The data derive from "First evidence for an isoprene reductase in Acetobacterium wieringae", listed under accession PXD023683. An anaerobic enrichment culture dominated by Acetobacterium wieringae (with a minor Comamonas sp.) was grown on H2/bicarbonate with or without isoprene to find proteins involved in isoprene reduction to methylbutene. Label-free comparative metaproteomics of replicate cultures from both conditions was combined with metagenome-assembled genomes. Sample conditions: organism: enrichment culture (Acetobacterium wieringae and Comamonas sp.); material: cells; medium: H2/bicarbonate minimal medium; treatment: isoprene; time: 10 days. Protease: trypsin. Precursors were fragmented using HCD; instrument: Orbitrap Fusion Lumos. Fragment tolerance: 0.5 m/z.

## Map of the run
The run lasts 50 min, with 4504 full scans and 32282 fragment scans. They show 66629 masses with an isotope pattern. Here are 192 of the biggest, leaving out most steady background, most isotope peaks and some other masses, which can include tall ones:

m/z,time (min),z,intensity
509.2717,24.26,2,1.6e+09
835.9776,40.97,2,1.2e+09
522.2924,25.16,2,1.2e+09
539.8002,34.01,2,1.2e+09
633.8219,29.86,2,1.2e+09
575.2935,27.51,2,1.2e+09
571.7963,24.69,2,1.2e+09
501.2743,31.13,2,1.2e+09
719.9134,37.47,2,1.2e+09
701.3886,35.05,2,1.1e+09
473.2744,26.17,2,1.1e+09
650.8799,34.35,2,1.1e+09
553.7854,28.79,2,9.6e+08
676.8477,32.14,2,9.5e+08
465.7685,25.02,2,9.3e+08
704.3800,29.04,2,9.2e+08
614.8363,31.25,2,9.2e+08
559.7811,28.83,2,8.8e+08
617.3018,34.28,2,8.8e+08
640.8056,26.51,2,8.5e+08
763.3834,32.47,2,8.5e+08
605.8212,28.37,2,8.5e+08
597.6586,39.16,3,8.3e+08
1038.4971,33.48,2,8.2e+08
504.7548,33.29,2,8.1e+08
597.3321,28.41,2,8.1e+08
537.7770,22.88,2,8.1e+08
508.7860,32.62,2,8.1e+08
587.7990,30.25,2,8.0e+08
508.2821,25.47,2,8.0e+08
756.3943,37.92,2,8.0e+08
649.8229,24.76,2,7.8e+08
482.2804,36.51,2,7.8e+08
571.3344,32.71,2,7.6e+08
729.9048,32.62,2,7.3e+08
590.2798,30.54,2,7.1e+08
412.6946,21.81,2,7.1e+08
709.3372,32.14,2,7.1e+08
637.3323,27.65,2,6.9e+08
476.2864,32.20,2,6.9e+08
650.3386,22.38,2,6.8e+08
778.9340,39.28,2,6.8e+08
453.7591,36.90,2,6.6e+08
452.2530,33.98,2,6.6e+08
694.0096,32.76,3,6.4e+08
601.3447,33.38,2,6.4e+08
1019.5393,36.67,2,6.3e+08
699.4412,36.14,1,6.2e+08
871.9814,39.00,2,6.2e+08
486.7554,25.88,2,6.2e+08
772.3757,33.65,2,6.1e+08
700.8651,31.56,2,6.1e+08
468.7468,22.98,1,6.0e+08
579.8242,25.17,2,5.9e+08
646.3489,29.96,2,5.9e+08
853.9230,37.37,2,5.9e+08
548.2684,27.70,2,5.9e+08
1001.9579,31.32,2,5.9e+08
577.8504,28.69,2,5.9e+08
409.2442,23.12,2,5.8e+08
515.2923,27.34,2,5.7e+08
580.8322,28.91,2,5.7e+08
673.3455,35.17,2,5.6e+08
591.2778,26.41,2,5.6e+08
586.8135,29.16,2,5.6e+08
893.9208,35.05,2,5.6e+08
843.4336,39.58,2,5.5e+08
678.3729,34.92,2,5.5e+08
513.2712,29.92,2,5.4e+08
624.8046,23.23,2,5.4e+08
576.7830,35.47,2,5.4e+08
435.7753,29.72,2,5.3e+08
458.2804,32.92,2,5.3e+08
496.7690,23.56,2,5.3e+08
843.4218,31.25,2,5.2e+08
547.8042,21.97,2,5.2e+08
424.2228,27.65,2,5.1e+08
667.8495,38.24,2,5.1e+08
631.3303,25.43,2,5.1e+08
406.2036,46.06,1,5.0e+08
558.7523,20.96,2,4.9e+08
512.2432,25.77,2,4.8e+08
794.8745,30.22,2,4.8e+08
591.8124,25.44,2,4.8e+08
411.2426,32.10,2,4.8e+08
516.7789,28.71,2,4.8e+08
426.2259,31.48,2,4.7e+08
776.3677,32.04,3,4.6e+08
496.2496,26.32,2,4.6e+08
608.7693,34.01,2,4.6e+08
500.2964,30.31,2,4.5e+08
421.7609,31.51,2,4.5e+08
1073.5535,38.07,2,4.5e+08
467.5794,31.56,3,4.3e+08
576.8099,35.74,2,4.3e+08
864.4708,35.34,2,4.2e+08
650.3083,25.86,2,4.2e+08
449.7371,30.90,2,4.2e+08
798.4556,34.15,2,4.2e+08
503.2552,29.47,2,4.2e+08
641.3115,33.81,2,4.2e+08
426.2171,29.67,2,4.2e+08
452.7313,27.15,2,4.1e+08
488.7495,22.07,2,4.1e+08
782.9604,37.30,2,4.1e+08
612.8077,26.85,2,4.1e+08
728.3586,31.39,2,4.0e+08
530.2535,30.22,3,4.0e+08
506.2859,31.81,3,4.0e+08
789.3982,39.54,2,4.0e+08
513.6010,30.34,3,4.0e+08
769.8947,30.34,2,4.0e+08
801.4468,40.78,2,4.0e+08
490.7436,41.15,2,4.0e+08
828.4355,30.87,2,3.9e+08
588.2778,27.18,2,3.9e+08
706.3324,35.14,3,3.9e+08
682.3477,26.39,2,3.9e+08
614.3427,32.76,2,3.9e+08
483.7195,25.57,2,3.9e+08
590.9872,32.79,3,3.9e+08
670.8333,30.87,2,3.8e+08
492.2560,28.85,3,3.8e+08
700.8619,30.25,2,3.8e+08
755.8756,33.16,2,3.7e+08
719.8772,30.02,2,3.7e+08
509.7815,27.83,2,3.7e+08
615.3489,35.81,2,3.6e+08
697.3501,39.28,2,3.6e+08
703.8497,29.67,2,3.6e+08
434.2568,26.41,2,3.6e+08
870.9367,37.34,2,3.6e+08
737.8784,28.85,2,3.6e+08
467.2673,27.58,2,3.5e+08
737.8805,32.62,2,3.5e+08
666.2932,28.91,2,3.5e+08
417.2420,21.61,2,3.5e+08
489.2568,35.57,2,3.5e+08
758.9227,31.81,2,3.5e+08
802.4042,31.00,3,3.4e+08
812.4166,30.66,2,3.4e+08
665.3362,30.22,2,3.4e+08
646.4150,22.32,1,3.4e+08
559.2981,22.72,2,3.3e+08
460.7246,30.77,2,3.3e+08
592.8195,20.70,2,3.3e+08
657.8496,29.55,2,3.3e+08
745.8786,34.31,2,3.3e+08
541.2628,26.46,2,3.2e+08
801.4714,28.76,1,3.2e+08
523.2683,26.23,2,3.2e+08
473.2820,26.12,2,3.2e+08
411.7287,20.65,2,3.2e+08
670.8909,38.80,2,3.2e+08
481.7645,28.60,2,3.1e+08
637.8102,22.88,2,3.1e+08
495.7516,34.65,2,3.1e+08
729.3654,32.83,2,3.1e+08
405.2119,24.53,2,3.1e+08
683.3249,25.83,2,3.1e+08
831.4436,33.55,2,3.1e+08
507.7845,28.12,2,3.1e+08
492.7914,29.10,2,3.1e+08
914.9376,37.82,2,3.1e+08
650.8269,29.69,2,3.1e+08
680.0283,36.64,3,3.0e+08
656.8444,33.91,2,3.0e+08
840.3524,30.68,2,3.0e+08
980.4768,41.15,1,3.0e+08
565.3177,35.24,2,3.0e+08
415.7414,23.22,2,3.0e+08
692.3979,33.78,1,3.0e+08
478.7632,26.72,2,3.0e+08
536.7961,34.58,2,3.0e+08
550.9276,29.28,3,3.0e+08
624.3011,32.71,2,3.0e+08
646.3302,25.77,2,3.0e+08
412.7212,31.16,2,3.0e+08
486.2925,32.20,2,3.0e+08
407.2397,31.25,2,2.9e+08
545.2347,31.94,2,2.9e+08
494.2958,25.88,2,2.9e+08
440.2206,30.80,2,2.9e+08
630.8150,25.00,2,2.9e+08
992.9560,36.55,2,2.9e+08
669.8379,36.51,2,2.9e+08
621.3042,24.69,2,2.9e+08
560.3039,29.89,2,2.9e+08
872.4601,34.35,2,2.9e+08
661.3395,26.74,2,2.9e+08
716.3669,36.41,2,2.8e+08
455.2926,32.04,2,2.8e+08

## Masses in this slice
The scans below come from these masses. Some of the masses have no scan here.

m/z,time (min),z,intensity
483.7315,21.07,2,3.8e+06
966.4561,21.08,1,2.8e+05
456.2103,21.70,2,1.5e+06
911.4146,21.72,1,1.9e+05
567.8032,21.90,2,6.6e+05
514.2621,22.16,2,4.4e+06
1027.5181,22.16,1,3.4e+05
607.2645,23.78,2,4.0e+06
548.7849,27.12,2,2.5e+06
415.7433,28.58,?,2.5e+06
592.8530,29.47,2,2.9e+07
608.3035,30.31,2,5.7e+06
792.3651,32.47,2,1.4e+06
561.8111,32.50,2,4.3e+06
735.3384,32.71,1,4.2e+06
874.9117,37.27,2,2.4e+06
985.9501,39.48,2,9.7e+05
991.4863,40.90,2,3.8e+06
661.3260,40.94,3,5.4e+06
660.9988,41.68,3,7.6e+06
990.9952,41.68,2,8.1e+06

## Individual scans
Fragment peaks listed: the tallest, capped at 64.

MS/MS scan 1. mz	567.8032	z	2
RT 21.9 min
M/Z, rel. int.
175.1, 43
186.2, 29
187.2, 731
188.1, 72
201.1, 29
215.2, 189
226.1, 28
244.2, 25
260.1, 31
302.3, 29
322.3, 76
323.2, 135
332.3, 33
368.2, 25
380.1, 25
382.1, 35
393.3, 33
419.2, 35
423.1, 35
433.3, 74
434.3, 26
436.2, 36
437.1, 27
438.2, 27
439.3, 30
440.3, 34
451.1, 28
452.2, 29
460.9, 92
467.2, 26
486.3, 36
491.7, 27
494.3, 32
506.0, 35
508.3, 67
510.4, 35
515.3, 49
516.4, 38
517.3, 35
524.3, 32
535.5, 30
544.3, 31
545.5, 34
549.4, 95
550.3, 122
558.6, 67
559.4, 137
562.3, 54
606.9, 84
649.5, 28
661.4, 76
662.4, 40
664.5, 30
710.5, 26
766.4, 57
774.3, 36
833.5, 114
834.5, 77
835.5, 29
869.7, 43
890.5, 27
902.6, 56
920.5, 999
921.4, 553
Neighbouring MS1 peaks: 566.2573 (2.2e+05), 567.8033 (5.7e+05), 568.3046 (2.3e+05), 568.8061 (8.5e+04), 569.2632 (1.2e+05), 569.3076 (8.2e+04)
Fragment annotation:
187.2,a2
215.2,b2
302.3,b3
332.3,y3
433.3,y4
434.3,y4+i
460.9,y9^2
544.3,y5-H2O
562.3,y5
661.4,y6
662.4,y6+i
833.5,y8
834.5,y8+i
920.5,y9
921.4,y9+i
Possible peptides:
1) TISGDVETGKK, probability 0.99

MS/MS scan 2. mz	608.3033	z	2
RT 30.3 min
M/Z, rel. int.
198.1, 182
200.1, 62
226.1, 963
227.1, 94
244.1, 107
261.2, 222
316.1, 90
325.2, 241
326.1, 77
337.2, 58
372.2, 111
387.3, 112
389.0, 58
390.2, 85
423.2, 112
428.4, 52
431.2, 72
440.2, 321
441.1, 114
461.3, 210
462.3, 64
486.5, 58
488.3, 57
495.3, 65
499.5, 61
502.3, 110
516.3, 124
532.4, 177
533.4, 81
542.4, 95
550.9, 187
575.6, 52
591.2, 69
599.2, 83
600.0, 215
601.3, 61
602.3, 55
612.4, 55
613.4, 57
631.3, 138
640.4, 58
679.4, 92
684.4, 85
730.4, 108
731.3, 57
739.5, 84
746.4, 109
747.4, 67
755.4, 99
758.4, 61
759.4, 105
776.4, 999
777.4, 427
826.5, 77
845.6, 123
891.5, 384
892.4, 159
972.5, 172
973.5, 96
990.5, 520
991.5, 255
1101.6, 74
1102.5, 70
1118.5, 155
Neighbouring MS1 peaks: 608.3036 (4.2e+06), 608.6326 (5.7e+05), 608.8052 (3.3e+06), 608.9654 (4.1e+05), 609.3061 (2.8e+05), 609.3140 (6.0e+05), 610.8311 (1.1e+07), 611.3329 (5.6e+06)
Fragment annotation:
198.1,a2
226.1,b2
244.1,y2-NH3
261.2,y2
325.2,b3
372.2,y3-H2O
390.2,y3
423.2,b4-NH3
440.2,b4
441.1,b4+i
461.3,y4
462.3,y4+i
532.4,y5
533.4,y5+i
550.9,y10-H2O^2
599.2,precursor-H2O^2
679.4,y6
684.4,b6
755.4,b7
758.4,y7-H2O
759.4,y7-NH3
776.4,y7
777.4,y7+i
826.5,b8
891.5,y8
892.4,y8+i
972.5,y9-H2O
990.5,y9
991.5,y9+i
1101.6,y10-NH3
1118.5,y10
Possible peptides:
1) PQVDPFAAENK, probability 0.99

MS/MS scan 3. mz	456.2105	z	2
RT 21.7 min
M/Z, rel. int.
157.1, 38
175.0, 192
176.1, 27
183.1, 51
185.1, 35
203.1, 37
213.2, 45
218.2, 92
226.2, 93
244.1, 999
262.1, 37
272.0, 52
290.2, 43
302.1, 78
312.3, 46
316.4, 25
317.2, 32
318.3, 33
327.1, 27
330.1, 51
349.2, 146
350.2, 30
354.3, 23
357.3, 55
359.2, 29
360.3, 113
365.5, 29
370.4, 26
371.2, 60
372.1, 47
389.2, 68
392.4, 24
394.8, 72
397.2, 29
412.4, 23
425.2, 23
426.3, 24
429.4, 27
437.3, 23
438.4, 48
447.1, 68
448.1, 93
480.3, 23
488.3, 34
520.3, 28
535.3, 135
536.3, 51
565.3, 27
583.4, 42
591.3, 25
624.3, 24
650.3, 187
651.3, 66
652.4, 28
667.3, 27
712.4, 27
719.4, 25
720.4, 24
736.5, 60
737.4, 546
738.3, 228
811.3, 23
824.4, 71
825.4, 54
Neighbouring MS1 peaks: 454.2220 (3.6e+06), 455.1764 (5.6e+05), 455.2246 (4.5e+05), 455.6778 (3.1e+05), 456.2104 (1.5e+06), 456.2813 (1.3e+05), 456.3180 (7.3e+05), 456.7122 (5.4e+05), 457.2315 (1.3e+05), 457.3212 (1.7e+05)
Fragment annotation:
157.1,b2-H2O
175.0,b2
218.2,y2
244.1,b3-H2O
262.1,b3
349.2,y3
350.2,y3+i
360.3,y7-H2O^2
535.3,y5
536.3,y5+i
650.3,y6
651.3,y6+i
719.4,y7-H2O
737.4,y7
738.3,y7+i
824.4,y8
Possible peptides:
1) SSSDSVMAK, probability 0.99

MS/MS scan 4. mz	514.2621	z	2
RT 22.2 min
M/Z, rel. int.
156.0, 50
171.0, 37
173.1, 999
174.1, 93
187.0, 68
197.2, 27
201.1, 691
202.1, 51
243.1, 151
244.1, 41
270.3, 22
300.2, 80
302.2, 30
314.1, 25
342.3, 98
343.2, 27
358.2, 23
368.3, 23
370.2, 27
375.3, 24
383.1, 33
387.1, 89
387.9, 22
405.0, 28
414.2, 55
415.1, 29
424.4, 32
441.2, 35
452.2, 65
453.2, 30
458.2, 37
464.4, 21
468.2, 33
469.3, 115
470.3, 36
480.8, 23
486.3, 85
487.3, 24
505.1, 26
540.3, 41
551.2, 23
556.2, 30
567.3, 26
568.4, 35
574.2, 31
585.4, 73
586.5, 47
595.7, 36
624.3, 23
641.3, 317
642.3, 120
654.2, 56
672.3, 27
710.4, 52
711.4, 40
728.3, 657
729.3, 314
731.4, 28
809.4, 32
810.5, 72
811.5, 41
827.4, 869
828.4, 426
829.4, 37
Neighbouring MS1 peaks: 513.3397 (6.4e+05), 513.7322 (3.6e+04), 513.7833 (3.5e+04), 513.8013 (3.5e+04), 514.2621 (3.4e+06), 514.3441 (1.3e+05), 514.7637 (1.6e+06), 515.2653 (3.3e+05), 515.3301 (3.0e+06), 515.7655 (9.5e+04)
Fragment annotation:
156.0,y1
173.1,a2
201.1,b2
243.1,y2
300.2,b3
342.3,y3
387.1,b4
387.9,b4+i
452.2,y4-H2O
470.3,y4
540.3,b6-H2O
567.3,y5-NH3
624.3,y6-NH3
641.3,y6
642.3,y6+i
710.4,y7-H2O
728.3,y7
729.3,y7+i
809.4,y8-H2O
827.4,y8
828.4,y8+i
Possible peptides:
1) TVVSGNQVSH, probability 0.99

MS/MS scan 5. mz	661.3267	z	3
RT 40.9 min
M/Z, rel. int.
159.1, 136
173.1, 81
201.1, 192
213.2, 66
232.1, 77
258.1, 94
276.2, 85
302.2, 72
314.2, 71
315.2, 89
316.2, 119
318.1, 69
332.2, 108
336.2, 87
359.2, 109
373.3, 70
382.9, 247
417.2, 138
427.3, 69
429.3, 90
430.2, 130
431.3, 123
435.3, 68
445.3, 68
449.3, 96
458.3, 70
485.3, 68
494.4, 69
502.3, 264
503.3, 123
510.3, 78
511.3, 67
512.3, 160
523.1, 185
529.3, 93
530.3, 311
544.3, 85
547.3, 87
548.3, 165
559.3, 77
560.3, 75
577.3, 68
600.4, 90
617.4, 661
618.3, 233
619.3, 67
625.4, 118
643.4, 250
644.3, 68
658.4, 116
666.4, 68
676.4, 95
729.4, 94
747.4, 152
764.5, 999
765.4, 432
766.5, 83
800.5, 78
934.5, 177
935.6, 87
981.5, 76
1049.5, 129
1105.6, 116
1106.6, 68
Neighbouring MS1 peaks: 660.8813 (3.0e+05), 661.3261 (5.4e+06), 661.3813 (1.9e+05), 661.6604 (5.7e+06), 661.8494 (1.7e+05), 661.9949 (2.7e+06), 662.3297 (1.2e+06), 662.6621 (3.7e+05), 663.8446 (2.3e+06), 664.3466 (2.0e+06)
Fragment annotation:
159.1,Imm-W
173.1,a2
201.1,b2
314.2,y3-H2O
315.2,y3-NH3
332.2,y3
382.9,y7^2
427.3,y4-H2O
445.3,y4
458.3,b4-H2O
485.3,y5-NH3
502.3,y5
544.3,b10-H2O^2
559.3,b5-H2O
577.3,b5
617.4,y6
658.4,b6-H2O
676.4,b6
729.4,b7-H2O
747.4,b7
764.5,y7
765.4,y7+i
934.5,y9
935.6,y9+i
1049.5,y10
1105.6,b10
1106.6,b10+i
Possible peptides:
1) AEFQTVAWDGIFN[+0.9840]GLNAK, probability 0.95

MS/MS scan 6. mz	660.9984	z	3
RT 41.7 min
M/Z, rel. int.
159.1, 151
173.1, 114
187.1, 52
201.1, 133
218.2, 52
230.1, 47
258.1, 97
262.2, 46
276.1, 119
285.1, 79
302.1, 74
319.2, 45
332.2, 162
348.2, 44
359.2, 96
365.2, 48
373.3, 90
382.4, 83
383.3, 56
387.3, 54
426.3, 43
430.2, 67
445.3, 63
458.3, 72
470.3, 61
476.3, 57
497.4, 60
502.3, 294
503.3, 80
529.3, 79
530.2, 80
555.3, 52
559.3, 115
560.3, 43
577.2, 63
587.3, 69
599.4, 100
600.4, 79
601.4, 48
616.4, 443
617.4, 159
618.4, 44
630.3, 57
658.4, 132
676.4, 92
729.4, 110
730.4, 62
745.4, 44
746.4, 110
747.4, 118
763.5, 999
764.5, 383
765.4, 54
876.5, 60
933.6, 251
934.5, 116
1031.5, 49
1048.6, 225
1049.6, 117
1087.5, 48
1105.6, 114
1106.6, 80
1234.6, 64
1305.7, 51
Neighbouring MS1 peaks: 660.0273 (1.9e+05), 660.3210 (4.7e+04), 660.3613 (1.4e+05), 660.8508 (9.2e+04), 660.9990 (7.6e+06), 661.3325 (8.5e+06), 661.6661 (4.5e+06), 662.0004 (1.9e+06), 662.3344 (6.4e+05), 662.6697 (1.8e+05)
Relative to scan 5, the neutral mass is about 0.98 Da lighter. Shared peaks include that scan's b2, b5, b6, b7, b10, y3, y4 and y5.
Fragment annotation:
159.1,Imm-W
173.1,a2
201.1,b2
218.2,y2
332.2,y3
348.2,b3
382.4,y7^2
445.3,y4
476.3,b4
502.3,y5
503.3,y5+i
559.3,b5-H2O
577.2,b5
599.4,y6-NH3
616.4,y6
617.4,y6+i
658.4,b6-H2O
676.4,b6
729.4,b7-H2O
745.4,y7-H2O
746.4,y7-NH3
747.4,b7
763.5,y7
764.5,y7+i
876.5,y8
933.6,y9
934.5,y9+i
1048.6,y10 or b9
1087.5,b10-H2O
1105.6,b10
1106.6,b10+i
1234.6,y11
1305.7,y12
Possible peptides:
1) AEFQTVAWDGIFNGLNAK, probability 0.99

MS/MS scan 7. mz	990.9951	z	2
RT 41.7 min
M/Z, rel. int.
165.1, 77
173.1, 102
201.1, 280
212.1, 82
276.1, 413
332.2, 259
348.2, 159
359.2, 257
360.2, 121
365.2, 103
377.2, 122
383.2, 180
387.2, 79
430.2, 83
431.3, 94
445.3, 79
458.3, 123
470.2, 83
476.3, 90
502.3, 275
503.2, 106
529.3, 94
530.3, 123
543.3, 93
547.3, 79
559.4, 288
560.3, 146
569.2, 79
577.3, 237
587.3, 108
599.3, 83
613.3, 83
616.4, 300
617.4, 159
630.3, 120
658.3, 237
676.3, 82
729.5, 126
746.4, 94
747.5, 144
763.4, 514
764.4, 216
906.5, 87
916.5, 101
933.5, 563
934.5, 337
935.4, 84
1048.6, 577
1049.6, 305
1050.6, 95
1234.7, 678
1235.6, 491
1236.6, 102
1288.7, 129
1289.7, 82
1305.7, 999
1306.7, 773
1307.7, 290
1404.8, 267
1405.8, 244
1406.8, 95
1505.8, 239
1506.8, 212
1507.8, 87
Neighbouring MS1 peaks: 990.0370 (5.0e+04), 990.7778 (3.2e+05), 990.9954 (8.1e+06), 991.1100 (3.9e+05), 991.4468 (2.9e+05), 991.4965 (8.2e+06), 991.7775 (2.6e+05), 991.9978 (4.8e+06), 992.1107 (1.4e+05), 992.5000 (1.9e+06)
The same neutral mass as scan 6, at another charge and at about the same time. The peaks in common include scan 6's y3, y4, y5, y6, y7, y9, y11 and y12.
Fragment annotation:
173.1,a2
201.1,b2
332.2,y3
348.2,b3
445.3,y4
458.3,b4-H2O
476.3,b4
502.3,y5
503.2,y5+i
559.4,b5-H2O
577.3,b5
599.3,y6-NH3
616.4,y6
617.4,y6+i
658.3,b6-H2O
676.3,b6
729.5,b7-H2O
746.4,y7-NH3
747.5,b7
763.4,y7
764.4,y7+i
916.5,b8-NH3
933.5,y9
934.5,y9+i
1048.6,y10
1049.6,y10+i
1234.7,y11
1235.6,y11+i
1288.7,y12-NH3
1289.7,y12-NH3+i
1305.7,y12
1306.7,y12+i
1404.8,y13
1405.8,y13+i
1505.8,y14
1506.8,y14+i
Possible peptides:
1) AEFQTVAWDGIFNGLNAK, probability 0.99

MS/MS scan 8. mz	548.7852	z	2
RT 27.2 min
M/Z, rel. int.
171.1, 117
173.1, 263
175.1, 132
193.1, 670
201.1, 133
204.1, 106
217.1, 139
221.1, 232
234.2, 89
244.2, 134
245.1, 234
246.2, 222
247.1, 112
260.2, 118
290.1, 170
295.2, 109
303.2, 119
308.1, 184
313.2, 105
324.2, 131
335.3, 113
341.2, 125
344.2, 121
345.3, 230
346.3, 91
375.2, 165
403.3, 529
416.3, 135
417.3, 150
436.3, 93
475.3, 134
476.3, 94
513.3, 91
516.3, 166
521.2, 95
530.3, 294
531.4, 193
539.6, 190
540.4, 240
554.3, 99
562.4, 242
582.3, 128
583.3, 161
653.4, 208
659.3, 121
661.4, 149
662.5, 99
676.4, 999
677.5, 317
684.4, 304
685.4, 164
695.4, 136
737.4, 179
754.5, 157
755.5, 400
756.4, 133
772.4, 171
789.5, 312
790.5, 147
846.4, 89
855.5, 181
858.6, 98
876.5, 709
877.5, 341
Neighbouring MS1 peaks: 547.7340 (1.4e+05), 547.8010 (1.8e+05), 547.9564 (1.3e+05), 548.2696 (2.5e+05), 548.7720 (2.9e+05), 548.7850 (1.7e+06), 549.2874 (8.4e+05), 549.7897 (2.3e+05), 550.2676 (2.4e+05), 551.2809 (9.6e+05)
Fragment annotation:
193.1,a2
221.1,b2
260.2,y2
290.1,b3-H2O
308.1,b3
403.3,b4-H2O
475.3,y4
562.4,y5
659.3,y6-NH3
676.4,y6
677.5,y6+i
789.5,y7
790.5,y7+i
876.5,y8
877.5,y8+i
Possible peptides:
1) GYSINSSQIK, probability 0.95

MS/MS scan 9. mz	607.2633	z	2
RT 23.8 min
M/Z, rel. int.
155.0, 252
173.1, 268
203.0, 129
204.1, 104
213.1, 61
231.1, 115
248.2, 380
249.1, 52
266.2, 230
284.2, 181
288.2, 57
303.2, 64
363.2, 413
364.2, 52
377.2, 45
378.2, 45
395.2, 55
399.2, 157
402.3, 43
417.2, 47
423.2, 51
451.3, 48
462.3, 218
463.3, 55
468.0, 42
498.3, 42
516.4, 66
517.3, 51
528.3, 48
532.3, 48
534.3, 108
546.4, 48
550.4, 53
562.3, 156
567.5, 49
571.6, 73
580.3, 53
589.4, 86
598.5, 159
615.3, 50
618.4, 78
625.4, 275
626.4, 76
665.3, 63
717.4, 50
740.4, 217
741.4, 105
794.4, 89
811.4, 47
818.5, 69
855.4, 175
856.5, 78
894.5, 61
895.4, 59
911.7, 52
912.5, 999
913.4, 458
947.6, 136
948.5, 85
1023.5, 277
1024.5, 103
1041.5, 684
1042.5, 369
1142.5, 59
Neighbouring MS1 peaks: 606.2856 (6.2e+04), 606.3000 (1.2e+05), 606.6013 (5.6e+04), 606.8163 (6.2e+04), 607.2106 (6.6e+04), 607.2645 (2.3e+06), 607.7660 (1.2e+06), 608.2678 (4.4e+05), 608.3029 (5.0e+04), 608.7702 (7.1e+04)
Fragment annotation:
155.0,b2-H2O
173.1,b2
231.1,y2-NH3
248.2,y2
284.2,b3-H2O
363.2,y3
364.2,y3+i
462.3,y4
463.3,y4+i
598.5,precursor-H2O^2
625.4,y5
626.4,y5+i
740.4,y6
741.4,y6+i
855.4,y7
856.5,y7+i
894.5,y8-H2O
912.5,y8
913.4,y8+i
1023.5,y9-H2O
1024.5,y9-H2O+i
1041.5,y9
1042.5,y9+i
1142.5,y10
Possible peptides:
1) ATEGDDYVDTK, probability 0.99

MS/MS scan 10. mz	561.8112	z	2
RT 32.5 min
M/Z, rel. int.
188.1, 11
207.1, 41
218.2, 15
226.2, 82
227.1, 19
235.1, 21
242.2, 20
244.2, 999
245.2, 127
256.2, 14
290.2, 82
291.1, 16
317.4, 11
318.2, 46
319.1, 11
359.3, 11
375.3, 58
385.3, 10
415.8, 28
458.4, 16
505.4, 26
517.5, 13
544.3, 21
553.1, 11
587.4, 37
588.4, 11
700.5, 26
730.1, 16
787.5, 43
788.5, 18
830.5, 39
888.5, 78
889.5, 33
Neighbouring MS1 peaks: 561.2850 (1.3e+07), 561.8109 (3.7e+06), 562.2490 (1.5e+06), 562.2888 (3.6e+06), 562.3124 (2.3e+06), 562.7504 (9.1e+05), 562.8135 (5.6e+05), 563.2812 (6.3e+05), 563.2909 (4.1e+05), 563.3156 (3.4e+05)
Fragment annotation:
207.1,a2
235.1,b2
318.2,b3-H2O
359.3,y3
458.4,y4
587.4,y5
588.4,y5+i
700.5,y6
787.5,y7
788.5,y7+i
888.5,y8
889.5,y8+i
Possible peptides:
1) AYTSLEVIAR, probability 0.90

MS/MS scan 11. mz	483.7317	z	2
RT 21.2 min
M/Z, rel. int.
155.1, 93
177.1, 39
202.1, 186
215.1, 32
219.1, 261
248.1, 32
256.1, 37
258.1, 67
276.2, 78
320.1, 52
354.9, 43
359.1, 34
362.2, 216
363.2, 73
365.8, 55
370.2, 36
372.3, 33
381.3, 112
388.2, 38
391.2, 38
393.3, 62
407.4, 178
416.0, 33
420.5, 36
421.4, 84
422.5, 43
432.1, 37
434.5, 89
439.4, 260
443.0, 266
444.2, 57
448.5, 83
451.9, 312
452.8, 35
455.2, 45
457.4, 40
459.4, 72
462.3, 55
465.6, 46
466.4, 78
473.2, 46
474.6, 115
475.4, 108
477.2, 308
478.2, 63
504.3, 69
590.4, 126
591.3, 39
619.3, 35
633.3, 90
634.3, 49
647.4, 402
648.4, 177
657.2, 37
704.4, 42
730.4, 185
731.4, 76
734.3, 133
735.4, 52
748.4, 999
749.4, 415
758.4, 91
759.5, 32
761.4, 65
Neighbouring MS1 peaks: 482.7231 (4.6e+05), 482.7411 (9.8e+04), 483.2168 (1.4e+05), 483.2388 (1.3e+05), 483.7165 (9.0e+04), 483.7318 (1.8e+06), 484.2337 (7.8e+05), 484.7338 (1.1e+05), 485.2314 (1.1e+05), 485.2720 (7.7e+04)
Fragment annotation:
202.1,b2-NH3
219.1,b2
248.1,y2
320.1,b3
359.1,b4-H2O
362.2,y4
363.2,y4+i
439.4,y9-H2O^2
448.5,y9^2
462.3,a5
474.6,precursor-H2O^2
477.2,y5
478.2,y5+i
590.4,y6
591.3,y6+i
647.4,y7
648.4,y7+i
730.4,y8-H2O
748.4,y8
749.4,y8+i
Possible peptides:
1) AM[+15.9949]TGIN[+0.9840]GGTK, probability 0.95

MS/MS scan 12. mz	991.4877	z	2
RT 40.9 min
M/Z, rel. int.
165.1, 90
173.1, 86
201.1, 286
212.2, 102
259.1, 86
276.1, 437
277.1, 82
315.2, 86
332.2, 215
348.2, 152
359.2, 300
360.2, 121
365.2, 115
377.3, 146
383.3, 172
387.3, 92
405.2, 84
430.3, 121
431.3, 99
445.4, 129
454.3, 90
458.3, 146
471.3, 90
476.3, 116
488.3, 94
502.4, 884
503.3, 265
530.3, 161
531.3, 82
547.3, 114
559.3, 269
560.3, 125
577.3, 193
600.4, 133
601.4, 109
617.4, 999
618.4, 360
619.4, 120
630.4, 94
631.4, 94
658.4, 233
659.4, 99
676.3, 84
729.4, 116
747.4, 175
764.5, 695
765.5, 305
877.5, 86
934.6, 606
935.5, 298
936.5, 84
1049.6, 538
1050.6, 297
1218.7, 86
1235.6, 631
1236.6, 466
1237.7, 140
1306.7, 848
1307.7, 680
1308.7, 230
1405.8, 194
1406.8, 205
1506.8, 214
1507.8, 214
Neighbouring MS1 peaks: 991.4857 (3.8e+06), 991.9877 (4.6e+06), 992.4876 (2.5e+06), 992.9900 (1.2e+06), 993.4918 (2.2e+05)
The same neutral mass as scan 5, at another charge and at about the same time. The peaks in common include that scan's b7, y3, y4, y5, y6, y7, y9 and y10.
Fragment annotation:
173.1,a2
201.1,b2
315.2,y3-NH3
332.2,y3
348.2,b3
445.4,y4
458.3,b4-H2O
476.3,b4
502.4,y5
503.3,y5+i
559.3,b5-H2O
577.3,b5
600.4,y6-NH3
617.4,y6
618.4,y6+i
658.4,b6-H2O
676.3,b6
729.4,b7-H2O
747.4,b7
764.5,y7
765.5,y7+i
877.5,y8
934.6,y9
935.5,y9+i
1049.6,y10
1050.6,y10+i
1218.7,b11
1235.6,y11
1236.6,y11+i
1306.7,y12
1307.7,y12+i
1405.8,y13
1406.8,y13+i
1506.8,y14
1507.8,y14+i
Possible peptides:
1) AEFQTVAWDGIFN[+0.9840]GLNAK, probability 0.95

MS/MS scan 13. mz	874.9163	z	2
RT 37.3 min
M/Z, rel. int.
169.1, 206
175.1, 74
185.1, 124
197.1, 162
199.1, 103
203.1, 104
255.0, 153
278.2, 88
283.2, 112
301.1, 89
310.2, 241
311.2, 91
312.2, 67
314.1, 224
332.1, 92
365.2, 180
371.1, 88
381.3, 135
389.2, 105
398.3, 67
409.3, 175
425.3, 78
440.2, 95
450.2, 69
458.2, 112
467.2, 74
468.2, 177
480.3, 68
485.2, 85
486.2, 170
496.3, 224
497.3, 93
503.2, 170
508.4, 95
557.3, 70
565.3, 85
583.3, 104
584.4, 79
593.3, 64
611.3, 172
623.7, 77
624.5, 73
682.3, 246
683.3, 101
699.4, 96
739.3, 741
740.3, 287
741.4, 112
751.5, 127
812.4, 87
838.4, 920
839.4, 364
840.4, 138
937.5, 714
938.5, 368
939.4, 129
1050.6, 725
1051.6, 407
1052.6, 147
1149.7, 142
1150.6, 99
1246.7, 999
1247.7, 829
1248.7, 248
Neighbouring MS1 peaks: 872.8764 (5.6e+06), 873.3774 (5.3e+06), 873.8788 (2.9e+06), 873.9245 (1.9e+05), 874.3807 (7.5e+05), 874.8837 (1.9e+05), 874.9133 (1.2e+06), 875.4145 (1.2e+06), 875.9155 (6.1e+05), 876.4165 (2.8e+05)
Fragment annotation:
175.1,a2
185.1,b2-H2O
203.1,b2
278.2,y2
314.1,b3-H2O
332.1,b3
365.2,y3
371.1,b4-H2O
389.2,b4
485.2,b5-H2O
486.2,b5-NH3
496.3,y4
497.3,y4+i
503.2,b5
583.3,b6-NH3
593.3,y5-H2O
611.3,y5
682.3,y6 or b7-NH3
699.4,b7
739.3,y7
740.3,y7+i
812.4,b8
838.4,y8
839.4,y8+i
937.5,y9
938.5,y9+i
1050.6,y10
1051.6,y10+i
1149.7,y11
1150.6,y11+i
1246.7,y12
1247.7,y12+i
Possible peptides:
1) DSEGNPVLVVGADMSMK, probability 0.99

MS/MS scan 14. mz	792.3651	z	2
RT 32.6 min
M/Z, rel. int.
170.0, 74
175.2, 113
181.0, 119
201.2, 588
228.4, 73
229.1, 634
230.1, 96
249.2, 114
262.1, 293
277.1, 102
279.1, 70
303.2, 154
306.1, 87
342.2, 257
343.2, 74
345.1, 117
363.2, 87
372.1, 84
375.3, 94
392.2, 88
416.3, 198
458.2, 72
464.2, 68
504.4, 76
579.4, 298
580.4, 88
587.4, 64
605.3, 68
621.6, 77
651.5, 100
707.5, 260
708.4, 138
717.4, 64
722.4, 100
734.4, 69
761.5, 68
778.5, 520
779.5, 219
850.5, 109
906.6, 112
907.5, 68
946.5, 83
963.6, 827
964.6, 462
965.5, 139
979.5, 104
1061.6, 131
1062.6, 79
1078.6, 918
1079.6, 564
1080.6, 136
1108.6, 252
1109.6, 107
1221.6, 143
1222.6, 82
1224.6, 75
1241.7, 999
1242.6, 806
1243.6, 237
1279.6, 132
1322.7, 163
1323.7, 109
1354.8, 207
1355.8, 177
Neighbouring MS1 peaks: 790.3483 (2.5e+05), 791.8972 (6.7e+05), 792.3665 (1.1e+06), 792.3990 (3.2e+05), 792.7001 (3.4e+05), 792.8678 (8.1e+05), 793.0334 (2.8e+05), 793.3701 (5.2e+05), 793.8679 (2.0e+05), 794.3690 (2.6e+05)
Fragment annotation:
262.1,b2 or y2
345.1,b3-H2O
363.2,b3
375.3,y3
458.2,b4-H2O
504.4,y4
587.4,b5-H2O
605.3,b5
651.5,y5
717.4,b6-NH3
722.4,y6
734.4,b6
850.5,y7
979.5,y8
1108.6,y9
1109.6,y9+i
1221.6,y10
1222.6,y10+i
1322.7,y11 or b11
Possible peptides:
1) NM[+15.9949]TIEEQAFEIDK, probability 0.90

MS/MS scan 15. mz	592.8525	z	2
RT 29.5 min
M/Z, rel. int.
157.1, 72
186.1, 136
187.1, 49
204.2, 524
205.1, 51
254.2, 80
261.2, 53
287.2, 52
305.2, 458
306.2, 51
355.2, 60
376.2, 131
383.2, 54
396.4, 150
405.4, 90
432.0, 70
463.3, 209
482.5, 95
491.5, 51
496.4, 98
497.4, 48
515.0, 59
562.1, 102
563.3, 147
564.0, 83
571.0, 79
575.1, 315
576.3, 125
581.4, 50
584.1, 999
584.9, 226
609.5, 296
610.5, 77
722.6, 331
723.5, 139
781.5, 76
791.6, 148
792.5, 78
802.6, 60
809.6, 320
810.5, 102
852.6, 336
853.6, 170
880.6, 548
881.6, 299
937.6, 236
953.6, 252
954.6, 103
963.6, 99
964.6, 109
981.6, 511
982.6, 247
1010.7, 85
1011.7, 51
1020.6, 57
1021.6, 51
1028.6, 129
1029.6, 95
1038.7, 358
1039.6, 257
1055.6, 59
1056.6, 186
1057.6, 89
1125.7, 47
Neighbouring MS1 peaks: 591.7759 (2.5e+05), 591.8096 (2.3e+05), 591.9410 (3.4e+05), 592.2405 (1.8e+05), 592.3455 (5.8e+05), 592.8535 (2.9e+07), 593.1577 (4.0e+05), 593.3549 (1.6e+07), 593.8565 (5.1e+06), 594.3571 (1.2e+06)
Fragment annotation:
186.1,y2-H2O
204.2,y2
254.2,b2
287.2,y3-H2O
305.2,y3
355.2,a3
376.2,y4
383.2,b3
405.4,b7^2
463.3,y5
491.5,b9^2
496.4,b4
515.0,y10^2
581.4,a5
584.1,precursor-H2O^2
609.5,b5
610.5,b5+i
722.6,b6
723.5,b6+i
781.5,a7
791.6,b7-H2O
802.6,y8
809.6,b7
810.5,b7+i
880.6,b8
881.6,b8+i
953.6,a9
963.6,b9-H2O
964.6,b9-NH3
981.6,b9
982.6,b9+i
1010.7,y10-H2O or a10
1020.6,b10-H2O
1028.6,y10
1029.6,y10+i
1038.7,b10
1039.6,b10+i
Possible peptides:
1) RPELILSATGK, probability 0.99

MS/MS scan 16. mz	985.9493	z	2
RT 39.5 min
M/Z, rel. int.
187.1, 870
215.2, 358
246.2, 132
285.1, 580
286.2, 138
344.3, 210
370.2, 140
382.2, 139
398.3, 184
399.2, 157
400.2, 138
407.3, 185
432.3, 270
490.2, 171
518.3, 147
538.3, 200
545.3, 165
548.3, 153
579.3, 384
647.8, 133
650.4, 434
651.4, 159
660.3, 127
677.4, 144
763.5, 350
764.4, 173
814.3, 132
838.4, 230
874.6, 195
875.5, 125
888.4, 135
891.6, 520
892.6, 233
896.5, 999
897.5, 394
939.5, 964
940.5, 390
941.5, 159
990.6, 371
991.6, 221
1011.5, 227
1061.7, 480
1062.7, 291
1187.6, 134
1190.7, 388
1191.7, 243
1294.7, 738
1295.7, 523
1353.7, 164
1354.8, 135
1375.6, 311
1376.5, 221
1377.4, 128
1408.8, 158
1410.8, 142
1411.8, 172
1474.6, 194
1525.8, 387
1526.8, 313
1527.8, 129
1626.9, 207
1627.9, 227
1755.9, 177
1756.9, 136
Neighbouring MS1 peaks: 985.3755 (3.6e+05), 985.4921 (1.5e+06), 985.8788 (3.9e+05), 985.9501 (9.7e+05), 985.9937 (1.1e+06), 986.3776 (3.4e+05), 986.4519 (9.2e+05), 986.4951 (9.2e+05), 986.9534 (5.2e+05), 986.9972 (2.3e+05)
Fragment annotation:
187.1,b2
382.2,b4-H2O
407.3,y3
545.3,b5-H2O
647.8,y10^2
660.3,b6-NH3
677.4,b6
896.5,y7
897.5,y7+i
1011.5,y8
1294.7,y10
1295.7,y10+i
1408.8,y11
Possible peptides:
1) EGVNYNPWDPNYDLFK, probability 0.99

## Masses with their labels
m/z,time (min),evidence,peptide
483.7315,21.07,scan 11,AM[+15.9949]TGIN[+0.9840]GGTK
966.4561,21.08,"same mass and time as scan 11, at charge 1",AM[+15.9949]TGIN[+0.9840]GGTK
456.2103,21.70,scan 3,SSSDSVMAK
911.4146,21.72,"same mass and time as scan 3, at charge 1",SSSDSVMAK
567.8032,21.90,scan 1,TISGDVETGKK
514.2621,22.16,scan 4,TVVSGNQVSH
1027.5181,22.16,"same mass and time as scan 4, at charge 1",TVVSGNQVSH
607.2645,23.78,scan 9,ATEGDDYVDTK
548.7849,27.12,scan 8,GYSINSSQIK
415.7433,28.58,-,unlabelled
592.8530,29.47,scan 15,RPELILSATGK
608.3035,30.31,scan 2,PQVDPFAAENK
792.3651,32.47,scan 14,NM[+15.9949]TIEEQAFEIDK
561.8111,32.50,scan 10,AYTSLEVIAR
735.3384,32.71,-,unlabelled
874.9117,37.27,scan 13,DSEGNPVLVVGADMSMK
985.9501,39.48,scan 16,EGVNYNPWDPNYDLFK
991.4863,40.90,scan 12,AEFQTVAWDGIFN[+0.9840]GLNAK
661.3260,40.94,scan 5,AEFQTVAWDGIFN[+0.9840]GLNAK
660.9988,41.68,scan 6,AEFQTVAWDGIFNGLNAK
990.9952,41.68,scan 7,AEFQTVAWDGIFNGLNAK